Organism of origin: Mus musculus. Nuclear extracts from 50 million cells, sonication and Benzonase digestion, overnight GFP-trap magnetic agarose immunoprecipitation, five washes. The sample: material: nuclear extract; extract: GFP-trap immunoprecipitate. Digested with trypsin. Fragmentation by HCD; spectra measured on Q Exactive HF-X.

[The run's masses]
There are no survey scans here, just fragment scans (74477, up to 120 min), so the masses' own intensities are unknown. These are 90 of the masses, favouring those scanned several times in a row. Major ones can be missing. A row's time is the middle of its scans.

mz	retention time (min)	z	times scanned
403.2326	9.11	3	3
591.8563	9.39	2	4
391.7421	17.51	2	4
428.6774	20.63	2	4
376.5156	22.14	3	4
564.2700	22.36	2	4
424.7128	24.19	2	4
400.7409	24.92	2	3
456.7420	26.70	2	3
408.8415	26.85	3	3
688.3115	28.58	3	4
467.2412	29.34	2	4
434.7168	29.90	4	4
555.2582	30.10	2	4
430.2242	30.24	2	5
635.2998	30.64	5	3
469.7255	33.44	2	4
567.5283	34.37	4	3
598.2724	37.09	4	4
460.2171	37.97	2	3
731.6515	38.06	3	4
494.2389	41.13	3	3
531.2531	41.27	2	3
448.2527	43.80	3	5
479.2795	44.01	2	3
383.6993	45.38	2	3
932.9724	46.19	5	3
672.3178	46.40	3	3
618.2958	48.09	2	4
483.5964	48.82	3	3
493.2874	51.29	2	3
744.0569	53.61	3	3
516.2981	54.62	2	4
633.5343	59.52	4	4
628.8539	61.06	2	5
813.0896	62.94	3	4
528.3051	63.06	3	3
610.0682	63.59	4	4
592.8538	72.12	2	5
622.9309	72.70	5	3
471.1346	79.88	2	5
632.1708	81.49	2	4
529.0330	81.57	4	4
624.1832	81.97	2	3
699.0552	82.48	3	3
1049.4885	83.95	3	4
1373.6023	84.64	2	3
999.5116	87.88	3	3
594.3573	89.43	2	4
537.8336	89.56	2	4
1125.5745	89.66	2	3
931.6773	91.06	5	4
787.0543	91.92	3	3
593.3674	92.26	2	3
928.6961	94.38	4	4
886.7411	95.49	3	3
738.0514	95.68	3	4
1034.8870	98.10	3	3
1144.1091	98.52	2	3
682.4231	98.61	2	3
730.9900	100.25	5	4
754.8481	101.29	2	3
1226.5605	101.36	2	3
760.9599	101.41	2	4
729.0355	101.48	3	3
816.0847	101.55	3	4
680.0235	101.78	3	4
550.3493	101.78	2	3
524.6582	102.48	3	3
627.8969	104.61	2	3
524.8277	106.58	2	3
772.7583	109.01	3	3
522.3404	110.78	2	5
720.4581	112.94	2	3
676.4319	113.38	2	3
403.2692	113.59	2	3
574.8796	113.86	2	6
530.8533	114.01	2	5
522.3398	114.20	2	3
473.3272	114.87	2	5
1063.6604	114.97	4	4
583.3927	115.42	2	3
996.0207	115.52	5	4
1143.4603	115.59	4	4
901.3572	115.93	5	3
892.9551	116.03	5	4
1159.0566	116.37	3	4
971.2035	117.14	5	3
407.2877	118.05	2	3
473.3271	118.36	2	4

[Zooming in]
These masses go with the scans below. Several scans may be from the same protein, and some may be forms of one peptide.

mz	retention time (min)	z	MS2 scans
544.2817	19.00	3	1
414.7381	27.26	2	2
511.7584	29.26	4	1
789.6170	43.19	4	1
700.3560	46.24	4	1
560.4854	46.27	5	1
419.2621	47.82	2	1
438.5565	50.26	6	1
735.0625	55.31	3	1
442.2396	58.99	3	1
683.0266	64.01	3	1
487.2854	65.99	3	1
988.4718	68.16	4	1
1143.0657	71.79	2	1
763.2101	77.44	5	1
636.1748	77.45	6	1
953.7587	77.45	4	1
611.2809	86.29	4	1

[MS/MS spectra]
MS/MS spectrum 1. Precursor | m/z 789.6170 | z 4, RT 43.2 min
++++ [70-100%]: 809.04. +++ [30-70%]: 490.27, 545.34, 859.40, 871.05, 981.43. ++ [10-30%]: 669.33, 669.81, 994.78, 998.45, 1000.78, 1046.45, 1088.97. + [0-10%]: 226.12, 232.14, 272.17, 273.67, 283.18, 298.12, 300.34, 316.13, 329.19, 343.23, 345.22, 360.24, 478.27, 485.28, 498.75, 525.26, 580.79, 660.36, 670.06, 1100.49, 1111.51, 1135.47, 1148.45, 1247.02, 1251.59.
Top candidate: RETQTDSVSRYDSSSTSSSDRYDSLLGR, 90%
From: Protein phosphatase 1 regulatory subunit 12A (Ppp1r12a, Q9DBR7)
Matched peaks:
  232.14 y2
  345.22 y3
  490.27 y8++
  545.34 y5
  580.79 b10++
  660.36 y6
  669.33 y12-H2O++
  809.04 y22+++
  859.40 y16++
  871.05 b23+++
  998.45 y18++
  1088.97 b20++
  1111.51 y20-NH3++
  1251.59 y11-NH3

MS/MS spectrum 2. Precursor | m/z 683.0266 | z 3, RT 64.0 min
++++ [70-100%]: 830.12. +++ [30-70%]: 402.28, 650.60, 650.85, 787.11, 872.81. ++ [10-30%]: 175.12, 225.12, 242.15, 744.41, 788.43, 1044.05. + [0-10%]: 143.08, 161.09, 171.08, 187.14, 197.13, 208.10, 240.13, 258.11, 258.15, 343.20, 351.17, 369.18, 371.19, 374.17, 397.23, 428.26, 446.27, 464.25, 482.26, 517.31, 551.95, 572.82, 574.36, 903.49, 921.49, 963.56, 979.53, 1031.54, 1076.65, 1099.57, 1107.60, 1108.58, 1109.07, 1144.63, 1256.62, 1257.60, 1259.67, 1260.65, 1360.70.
Top candidate: STQGVTLTDLQEAEKTIGR, 90%
From: Protein phosphatase 1 regulatory subunit 12A (Ppp1r12a, Q9DBR7)
Matched peaks:
  161.09 a2
  171.08 b2-H2O
  175.12 y1
  343.20 y6-H2O++
  374.17 b4
  428.26 y4-H2O
  446.27 y4
  572.82 y10++
  574.36 y5
  903.49 y8
  921.49 y17-NH3++
  1031.54 y9
  1144.63 y10
  1256.62 b12-NH3
  1259.67 y11
  1360.70 y12

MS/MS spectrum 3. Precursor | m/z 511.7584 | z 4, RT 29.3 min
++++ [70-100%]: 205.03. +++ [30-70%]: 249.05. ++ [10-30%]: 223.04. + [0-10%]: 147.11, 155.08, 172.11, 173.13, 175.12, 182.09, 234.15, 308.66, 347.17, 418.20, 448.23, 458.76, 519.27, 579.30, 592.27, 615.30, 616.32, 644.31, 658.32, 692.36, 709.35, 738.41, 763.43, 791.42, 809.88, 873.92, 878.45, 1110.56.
Top candidate: ISPKEEERKDESPASWR, 90%
From: Protein phosphatase 1 regulatory subunit 12A (Ppp1r12a, Q9DBR7)
Matched peaks:
  173.13 a2
  175.12 y1
  308.66 y5++
  448.23 y3
  519.27 y4
  615.30 y15+++
  616.32 y5
  644.31 y16+++
  809.88 y13++
  873.92 y14++

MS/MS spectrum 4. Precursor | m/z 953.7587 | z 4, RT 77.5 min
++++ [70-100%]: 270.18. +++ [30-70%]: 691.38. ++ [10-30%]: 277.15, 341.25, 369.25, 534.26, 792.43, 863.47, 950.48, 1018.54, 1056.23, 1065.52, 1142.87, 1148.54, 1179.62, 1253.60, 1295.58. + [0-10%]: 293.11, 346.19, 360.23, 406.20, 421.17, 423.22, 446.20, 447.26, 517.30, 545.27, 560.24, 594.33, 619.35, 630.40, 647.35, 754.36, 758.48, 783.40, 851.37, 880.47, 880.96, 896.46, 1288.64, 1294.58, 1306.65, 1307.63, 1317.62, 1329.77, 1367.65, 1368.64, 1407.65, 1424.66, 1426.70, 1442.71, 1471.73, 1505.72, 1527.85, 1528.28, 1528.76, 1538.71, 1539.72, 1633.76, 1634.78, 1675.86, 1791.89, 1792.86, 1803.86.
Top candidate: LYEQILAENEKLKAQLHDTNMELTDLKLQLEK, 90%
From: Protein phosphatase 1 regulatory subunit 12A (Ppp1r12a, Q9DBR7)
Matched peaks:
  277.15 b2
  406.20 b3
  517.30 y4
  534.26 b4
  758.48 y6
  1179.62 b30+++
  1306.65 b22++
  1329.77 y11
  1675.86 y14

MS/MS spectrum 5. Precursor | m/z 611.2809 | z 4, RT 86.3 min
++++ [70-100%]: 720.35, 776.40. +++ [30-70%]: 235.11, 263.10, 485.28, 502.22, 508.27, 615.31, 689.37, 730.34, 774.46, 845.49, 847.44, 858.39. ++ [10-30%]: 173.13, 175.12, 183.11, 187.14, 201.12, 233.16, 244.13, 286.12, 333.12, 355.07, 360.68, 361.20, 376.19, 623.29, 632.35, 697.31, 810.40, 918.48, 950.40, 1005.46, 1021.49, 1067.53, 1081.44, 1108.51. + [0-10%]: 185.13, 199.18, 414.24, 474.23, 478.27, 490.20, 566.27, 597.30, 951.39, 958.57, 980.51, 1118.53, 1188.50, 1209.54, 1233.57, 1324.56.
Top candidate: TRDELDQFLDKMDDPDFWR, 99%
From: Ribosome biogenesis protein BOP1 (Bop1, P97452)
Matched peaks:
  175.12 y1
  235.11 internal-DF-CO
  244.13 internal-DK
  263.10 internal-DF
  360.68 y5++
  361.20 y2
  376.19 internal-FLD
  474.23 a4
  490.20 internal-DKMD
  502.22 b4
  508.27 y3
  597.30 b5-H2O
  615.31 b5
  623.29 y4
  720.35 y5
  730.34 b6
  858.39 b7
  950.40 y7
  1005.46 b8
  1081.44 y8
  1209.54 y9
  1233.57 b10
  1324.56 y10

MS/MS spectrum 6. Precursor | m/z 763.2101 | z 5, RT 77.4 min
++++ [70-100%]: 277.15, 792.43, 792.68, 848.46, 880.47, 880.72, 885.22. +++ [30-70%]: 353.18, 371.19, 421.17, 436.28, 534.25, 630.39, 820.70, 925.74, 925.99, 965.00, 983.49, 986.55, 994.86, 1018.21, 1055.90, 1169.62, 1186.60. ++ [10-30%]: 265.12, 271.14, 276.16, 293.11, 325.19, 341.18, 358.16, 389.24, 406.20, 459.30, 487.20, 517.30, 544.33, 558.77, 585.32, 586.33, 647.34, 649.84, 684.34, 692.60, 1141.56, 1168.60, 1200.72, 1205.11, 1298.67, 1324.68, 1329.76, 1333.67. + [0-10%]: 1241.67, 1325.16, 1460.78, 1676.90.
The same neutral mass as scan 4, at another charge and at about the same time. Recurring here: scan 4's b2, b3, b4, y4 and y11.
Top candidate: LYEQILAENEKLKAQLHDTNMELTDLKLQLEK, 90%
From: Protein phosphatase 1 regulatory subunit 12A (Ppp1r12a, Q9DBR7)
Matched peaks:
  276.16 y2
  277.15 b2
  353.18 internal-EQI-H2O
  371.19 internal-EQI
  389.24 y3
  406.20 b3
  421.17 internal-YEQ
  436.28 y7++
  517.30 y4
  534.25 b4
  544.33 y9++
  630.39 y5
  647.34 b5
  1018.21 y26+++
  1055.90 y27+++
  1200.72 y10
  1329.76 y11
  1460.78 y12
Probable second peptide in the scan: DLEEFFSTVGKVR, charge 2, m/z 763.90; its peaks: b3 358.16, y4 459.30, b4 487.20, y11 1298.67

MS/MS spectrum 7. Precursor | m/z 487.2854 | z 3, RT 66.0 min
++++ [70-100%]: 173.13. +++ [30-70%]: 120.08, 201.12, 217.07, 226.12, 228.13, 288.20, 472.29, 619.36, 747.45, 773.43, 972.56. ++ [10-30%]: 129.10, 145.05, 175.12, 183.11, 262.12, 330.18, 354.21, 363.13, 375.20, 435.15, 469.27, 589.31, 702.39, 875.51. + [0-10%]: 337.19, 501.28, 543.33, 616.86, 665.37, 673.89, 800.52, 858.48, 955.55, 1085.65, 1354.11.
Top candidate: LNFLPQKFPSLR, 99%
From: Ribosome biogenesis protein BOP1 (Bop1, P97452)
Matched peaks:
  120.08 imm(F)
  173.13 internal-SL-CO
  175.12 y1
  183.11 internal-SL-H2O
  201.12 internal-SL
  226.12 internal-PQ
  228.13 b2
  262.12 internal-NF
  288.20 y2
  354.21 internal-PQK
  375.20 b3
  472.29 y4
  501.28 internal-PQKF
  543.33 y9++
  616.86 y10++
  619.36 y5
  665.37 y11-NH3++
  673.89 y11++
  747.45 y6
  858.48 y7-NH3
  875.51 y7
  955.55 y8-NH3
  972.56 y8
  1085.65 y9

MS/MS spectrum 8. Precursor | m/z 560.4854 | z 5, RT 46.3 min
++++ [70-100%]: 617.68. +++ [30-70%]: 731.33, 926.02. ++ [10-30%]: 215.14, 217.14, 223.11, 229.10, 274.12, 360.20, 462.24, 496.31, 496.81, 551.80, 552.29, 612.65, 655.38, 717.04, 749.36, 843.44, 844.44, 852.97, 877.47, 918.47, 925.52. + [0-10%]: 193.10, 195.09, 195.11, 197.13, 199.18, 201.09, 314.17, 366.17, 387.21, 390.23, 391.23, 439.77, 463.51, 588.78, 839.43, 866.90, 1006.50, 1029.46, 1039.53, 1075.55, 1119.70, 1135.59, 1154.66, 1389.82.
Top candidate: TGSYGALAEISASKEAQKEKDTAGVMR, 90%
From: Protein phosphatase 1 regulatory subunit 12A (Ppp1r12a, Q9DBR7)
Matched peaks:
  612.65 y17+++
  717.04 y20+++
  749.36 y7
  839.43 y15++
  918.47 y17++
  1006.50 y9
  1039.53 y19++

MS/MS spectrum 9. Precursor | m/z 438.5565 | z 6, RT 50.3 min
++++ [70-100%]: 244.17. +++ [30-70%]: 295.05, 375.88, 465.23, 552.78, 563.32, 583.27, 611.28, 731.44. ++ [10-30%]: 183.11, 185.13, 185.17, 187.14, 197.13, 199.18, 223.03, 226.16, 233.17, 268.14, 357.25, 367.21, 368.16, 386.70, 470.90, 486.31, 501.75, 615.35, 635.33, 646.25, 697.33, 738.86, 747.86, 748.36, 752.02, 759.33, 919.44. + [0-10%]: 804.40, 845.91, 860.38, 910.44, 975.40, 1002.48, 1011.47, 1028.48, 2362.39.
Top candidate: QRVEDFNRHLDTLTEHYDIPK, 90%
From: Protein FAM32A (Fam32a, Q9CR80)
Matched peaks:
  226.16 y2-H2O
  244.17 y2
  268.14 b2-NH3
  357.25 y3
  367.21 b3-NH3
  368.16 internal-TEH
  386.70 y6++
  470.90 b11+++
  501.75 y8++
  583.27 b9-NH3++
  611.28 b5-NH3
  635.33 y5
  697.33 b11-NH3++
  747.86 b12-NH3++
  748.36 y18+++
  804.40 b13-NH3++
  919.44 b15-NH3++
  1002.48 y8
  1028.48 b8-NH3

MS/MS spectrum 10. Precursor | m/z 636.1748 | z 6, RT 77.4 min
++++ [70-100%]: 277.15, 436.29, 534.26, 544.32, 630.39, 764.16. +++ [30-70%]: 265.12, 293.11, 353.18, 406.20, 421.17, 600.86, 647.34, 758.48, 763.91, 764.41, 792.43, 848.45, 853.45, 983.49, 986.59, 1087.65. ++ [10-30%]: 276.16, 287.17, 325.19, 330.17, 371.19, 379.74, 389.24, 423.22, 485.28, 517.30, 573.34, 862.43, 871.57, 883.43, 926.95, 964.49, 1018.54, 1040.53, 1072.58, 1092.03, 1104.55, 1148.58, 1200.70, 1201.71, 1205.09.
The same neutral mass as scan 4, in a different charge state and at about the same time. Shared peaks include that scan's b2, b3, b4, y4 and y6.
Top candidate: LYEQILAENEKLKAQLHDTNMELTDLKLQLEK, 90%
From: Protein phosphatase 1 regulatory subunit 12A (Ppp1r12a, Q9DBR7)
Matched peaks:
  265.12 internal-YE-CO
  276.16 y2
  277.15 b2
  293.11 internal-YE
  330.17 internal-LTD
  371.19 internal-EQI
  379.74 y6++
  389.24 y3
  406.20 b3
  421.17 internal-YEQ
  436.29 y7++
  485.28 y8-NH3++
  517.30 y4
  534.26 b4
  544.32 y9++
  600.86 y10++
  630.39 y5
  647.34 b5
  758.48 y6
  871.57 y7
  964.49 y16++
  986.59 y8
  1087.65 y9

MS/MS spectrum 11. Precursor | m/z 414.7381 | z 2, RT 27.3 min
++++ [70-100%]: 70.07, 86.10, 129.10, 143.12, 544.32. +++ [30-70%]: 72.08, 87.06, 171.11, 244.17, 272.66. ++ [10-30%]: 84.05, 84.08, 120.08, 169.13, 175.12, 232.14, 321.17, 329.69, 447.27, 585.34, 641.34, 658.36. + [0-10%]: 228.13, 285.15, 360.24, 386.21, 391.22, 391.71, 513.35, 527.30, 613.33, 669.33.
Top candidate: AVNQAIGR, 85% or none of these, 15%
From: Regulator of telomere elongation helicase 1 (Rtel1, Q0VGM9)
Matched peaks:
  72.08 imm(V)
  84.05 imm(Q-NH3)
  86.10 imm(L/I)
  87.06 imm(N)
  143.12 a2
  171.11 b2
  175.12 y1
  232.14 y2
  272.66 y5++
  285.15 b3
  321.17 y6-NH3++
  329.69 y6++
  527.30 y5-NH3
  544.32 y5
  641.34 y6-NH3
  658.36 y6

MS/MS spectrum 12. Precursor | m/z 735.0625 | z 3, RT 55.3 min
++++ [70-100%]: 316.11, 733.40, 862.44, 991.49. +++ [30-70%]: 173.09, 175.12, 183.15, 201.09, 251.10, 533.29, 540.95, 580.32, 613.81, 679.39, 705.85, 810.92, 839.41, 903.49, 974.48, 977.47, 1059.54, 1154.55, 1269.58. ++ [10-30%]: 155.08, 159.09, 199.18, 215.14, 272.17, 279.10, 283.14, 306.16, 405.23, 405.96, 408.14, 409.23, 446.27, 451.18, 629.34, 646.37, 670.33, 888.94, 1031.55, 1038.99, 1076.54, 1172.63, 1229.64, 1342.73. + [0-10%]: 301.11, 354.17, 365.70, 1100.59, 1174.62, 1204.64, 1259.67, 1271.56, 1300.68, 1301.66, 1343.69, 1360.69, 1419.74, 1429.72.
Relative to scan 2, the neutral mass is about 156.11 Da heavier. The peaks in common include scan 2's y1, y4, y8, y9, y11 and y12.
Top candidate: RSTQGVTLTDLQEAEKTIGR, 90%
From: Protein phosphatase 1 regulatory subunit 12A (Ppp1r12a, Q9DBR7)
Matched peaks:
  175.12 y1
  365.70 b7++
  446.27 y4
  629.34 b6
  903.49 y8
  1031.55 y9
  1059.54 b10
  1172.63 b11
  1259.67 y11
  1300.68 b12
  1360.69 y12
  1429.72 b13

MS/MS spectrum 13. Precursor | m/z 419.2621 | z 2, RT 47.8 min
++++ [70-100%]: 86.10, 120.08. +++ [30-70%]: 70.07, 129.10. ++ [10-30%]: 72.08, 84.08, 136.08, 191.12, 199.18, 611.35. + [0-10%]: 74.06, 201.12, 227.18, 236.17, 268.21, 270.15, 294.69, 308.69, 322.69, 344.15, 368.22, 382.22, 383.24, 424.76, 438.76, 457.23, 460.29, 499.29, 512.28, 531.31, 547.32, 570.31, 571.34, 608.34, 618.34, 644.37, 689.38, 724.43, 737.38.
Top candidate: ILEVDLK[+8.0142], 45% or none of these, 55%
From: Serine/arginine-rich splicing factor 4 (Srsf4, Q8VE97), if the peptide is right
Matched peaks:
  72.08 imm(V)
  86.10 imm(L/I)
  199.18 a2
  227.18 b2
  268.21 y2
  344.15 internal-EVD
  383.24 y3
  457.23 internal-LEVD
  611.35 y5
  724.43 y6

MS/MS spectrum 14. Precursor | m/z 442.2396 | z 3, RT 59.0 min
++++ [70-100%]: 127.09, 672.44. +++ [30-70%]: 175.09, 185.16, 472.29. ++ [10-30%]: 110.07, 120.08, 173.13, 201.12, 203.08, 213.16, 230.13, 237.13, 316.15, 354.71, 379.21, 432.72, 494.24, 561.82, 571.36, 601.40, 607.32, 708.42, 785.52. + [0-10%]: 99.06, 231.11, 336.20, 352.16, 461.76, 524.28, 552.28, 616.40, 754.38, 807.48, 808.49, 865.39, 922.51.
Top candidate: AMSLDVHVPSLR, 99%
From: Regulator of telomere elongation helicase 1 (Rtel1, Q0VGM9)
Matched peaks:
  110.07 imm(H)
  175.09 a2
  203.08 b2
  316.15 internal-SLD
  336.20 internal-VHV
  352.16 internal-DVH
  354.71 y6++
  461.76 y8++
  472.29 y4
  561.82 y10++
  571.36 y5
  708.42 y6
  807.48 y7
  922.51 y8

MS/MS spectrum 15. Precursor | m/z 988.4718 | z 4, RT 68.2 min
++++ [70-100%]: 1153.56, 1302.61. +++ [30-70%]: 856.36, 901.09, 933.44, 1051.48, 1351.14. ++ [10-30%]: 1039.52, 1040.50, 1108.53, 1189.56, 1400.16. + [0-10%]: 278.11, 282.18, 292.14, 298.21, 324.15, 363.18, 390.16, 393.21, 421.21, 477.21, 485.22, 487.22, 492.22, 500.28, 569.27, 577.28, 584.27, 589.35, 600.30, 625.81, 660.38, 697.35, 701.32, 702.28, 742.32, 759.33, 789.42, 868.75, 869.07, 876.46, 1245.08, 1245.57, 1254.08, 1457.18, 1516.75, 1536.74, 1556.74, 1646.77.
Top candidate: LALPGHAESYNPPPEYLPTEEERSAWMQQEPVER, 90%
From: Ribosome biogenesis protein BOP1 (Bop1, P97452)
Matched peaks:
  278.11 internal-YN
  282.18 internal-ALP
  298.21 b3
  324.15 internal-PPE
  363.18 internal-PGHA
  390.16 internal-PEY
  421.21 internal-PPPE
  487.22 internal-PPEY
  492.22 internal-PGHAE
  500.28 y4
  577.28 b11++
  584.27 internal-PPPEY
  589.35 b6
  600.30 internal-PPEYL
  625.81 b12++
  660.38 b7
  697.35 internal-PPPEYL
  701.32 y17+++
  789.42 b8
  876.46 b9
  901.09 y22+++
  933.44 y23+++
  1039.52 b10
  1051.48 y17++
  1153.56 b11
  1189.56 y19++
  1245.08 y20-H2O++
  1245.57 y20-NH3++
  1254.08 y20++
  1302.61 y21++
  1351.14 y22++
  1556.74 b15-NH3

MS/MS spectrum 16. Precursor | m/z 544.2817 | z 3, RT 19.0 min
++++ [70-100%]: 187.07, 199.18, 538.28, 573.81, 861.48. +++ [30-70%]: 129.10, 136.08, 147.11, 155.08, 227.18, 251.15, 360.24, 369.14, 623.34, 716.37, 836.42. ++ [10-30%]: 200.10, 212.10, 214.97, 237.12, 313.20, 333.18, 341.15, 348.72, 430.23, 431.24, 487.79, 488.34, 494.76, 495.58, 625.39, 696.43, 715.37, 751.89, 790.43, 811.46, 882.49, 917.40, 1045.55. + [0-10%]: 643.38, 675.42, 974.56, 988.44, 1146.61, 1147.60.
Top candidate: QAGEVTYADAHKGRK, 99%
From: Serine/arginine-rich splicing factor 4 (Srsf4, Q8VE97)
Matched peaks:
  129.10 y1-H2O
  136.08 imm(Y)
  147.11 y1
  187.07 internal-GE
  200.10 b2
  313.20 y5++
  348.72 y6++
  360.24 y3
  369.14 b4-NH3
  538.28 precursor-H2O+++
  573.81 y10++
  623.34 y11++
  625.39 y5
  696.43 y6
  716.37 y13++
  751.89 y14++
  811.46 y7
  882.49 y8
  917.40 b9-H2O
  988.44 b10-H2O
  1045.55 y9
  1146.61 y10

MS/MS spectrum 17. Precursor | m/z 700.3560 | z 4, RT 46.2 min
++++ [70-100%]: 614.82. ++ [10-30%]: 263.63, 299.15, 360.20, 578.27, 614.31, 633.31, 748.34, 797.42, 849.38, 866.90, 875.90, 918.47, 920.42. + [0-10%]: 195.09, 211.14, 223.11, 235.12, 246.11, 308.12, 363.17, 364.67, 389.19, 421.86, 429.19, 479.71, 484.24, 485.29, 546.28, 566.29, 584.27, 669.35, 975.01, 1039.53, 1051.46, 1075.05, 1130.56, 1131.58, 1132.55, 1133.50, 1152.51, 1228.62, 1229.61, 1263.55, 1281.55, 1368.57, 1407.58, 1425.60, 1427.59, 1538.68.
Top candidate: TGSYGALAEISASKEAQKEKDTAGVMR, 90%
From: Protein phosphatase 1 regulatory subunit 12A (Ppp1r12a, Q9DBR7)
Matched peaks:
  246.11 b3
  797.42 y23+++
  918.47 y17++
  975.01 y18++
  1039.53 y19++
  1075.05 y20++
Probable second peptide in the scan: HGPPHAMETAPHLGSETMATDSWGQR, charge 4, m/z 701.07; its peaks: b2 195.09, y3 360.20, b4 389.19, y4 546.28, y5 633.31, y6 748.34, y7 849.38, y8 920.42, y9 1051.46, y10 1152.51, y11 1281.55, y13 1425.60, y14 1538.68

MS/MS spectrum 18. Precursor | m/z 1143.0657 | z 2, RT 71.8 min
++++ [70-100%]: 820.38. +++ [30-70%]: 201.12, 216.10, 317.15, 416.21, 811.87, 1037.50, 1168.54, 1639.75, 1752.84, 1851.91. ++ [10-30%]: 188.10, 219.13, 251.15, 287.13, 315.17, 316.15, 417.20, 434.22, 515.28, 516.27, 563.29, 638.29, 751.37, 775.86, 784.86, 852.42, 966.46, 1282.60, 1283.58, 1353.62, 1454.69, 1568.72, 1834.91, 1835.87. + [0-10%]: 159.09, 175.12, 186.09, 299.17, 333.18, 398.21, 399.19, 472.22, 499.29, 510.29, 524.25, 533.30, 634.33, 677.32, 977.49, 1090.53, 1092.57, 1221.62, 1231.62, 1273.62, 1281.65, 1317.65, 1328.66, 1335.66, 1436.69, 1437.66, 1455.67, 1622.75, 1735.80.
Top candidate: IHSGENLTNAMNATNALVTNTV, 99%
From: Reduced expression 2 (Rex2, A2AWF2)
Matched peaks:
  186.09 internal-NA
  188.10 internal-TN-CO
  201.12 y2-H2O
  216.10 internal-TN
  219.13 y2
  251.15 b2
  287.13 internal-TNA
  299.17 internal-NAL
  315.17 y3-H2O
  316.15 y3-NH3
  317.15 internal-TNT
  333.18 y3
  416.21 y4-H2O
  417.20 y4-NH3
  434.22 y4
  515.28 y5-H2O
  516.27 y5-NH3
  524.25 b5
  533.30 y5
  638.29 b6
  677.32 b13++
  751.37 b7
  775.86 b15-H2O++
  784.86 b15++
  811.87 b16-NH3++
  820.38 b16++
  852.42 b8
  966.46 b9
  1037.50 b10
  1168.54 b11
  1231.62 y12-NH3
  1282.60 b12
  1353.62 b13
  1437.66 b14-NH3
  1454.69 b14
  1568.72 b15
  1622.75 b16-NH3
  1639.75 b16
  1735.80 b17-NH3
  1752.84 b17
  1851.91 b18

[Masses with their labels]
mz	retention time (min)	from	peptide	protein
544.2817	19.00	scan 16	QAGEVTYADAHKGRK	Srsf4
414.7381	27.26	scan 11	AVNQAIGR	Rtel1
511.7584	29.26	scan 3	ISPKEEERKDESPASWR	Ppp1r12a
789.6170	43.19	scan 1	RETQTDSVSRYDSSSTSSSDRYDSLLGR	Ppp1r12a
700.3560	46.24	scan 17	TGSYGALAEISASKEAQKEKDTAGVMR	Ppp1r12a
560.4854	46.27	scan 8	TGSYGALAEISASKEAQKEKDTAGVMR	Ppp1r12a
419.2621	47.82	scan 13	ILEVDLK[+8.0142] (only a guess)	Srsf4, if the peptide is right
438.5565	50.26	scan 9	QRVEDFNRHLDTLTEHYDIPK	Fam32a
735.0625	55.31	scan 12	RSTQGVTLTDLQEAEKTIGR	Ppp1r12a
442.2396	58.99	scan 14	AMSLDVHVPSLR	Rtel1
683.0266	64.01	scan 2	STQGVTLTDLQEAEKTIGR	Ppp1r12a
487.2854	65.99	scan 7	LNFLPQKFPSLR	Bop1
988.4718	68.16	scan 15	LALPGHAESYNPPPEYLPTEEERSAWMQQEPVER	Bop1
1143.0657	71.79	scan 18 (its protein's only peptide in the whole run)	IHSGENLTNAMNATNALVTNTV	Rex2 (rests on one peptide)
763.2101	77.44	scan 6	LYEQILAENEKLKAQLHDTNMELTDLKLQLEK	Ppp1r12a
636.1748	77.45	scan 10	LYEQILAENEKLKAQLHDTNMELTDLKLQLEK	Ppp1r12a
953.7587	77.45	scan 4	LYEQILAENEKLKAQLHDTNMELTDLKLQLEK	Ppp1r12a
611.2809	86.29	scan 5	TRDELDQFLDKMDDPDFWR	Bop1

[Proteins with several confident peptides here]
- Scans 1, 2, 3, 4, 6, 8, 10, 12 and 17: 6 peptides of Protein phosphatase 1 regulatory subunit 12A (Ppp1r12a, Q9DBR7). These scans cover residues 421-437, 443-469, 692-711, 879-906 and 934-965 of its 1029 residues.
- Scans 5, 7 and 15: 3 peptides of Ribosome biogenesis protein BOP1 (Bop1, P97452). These scans cover residues 151-169, 291-324 and 326-337 of its 732 residues.
- Scans 11 and 14: 2 peptides of Regulator of telomere elongation helicase 1 (Rtel1, Q0VGM9). These scans cover residues 690-697 and 790-801 of its 1203 residues.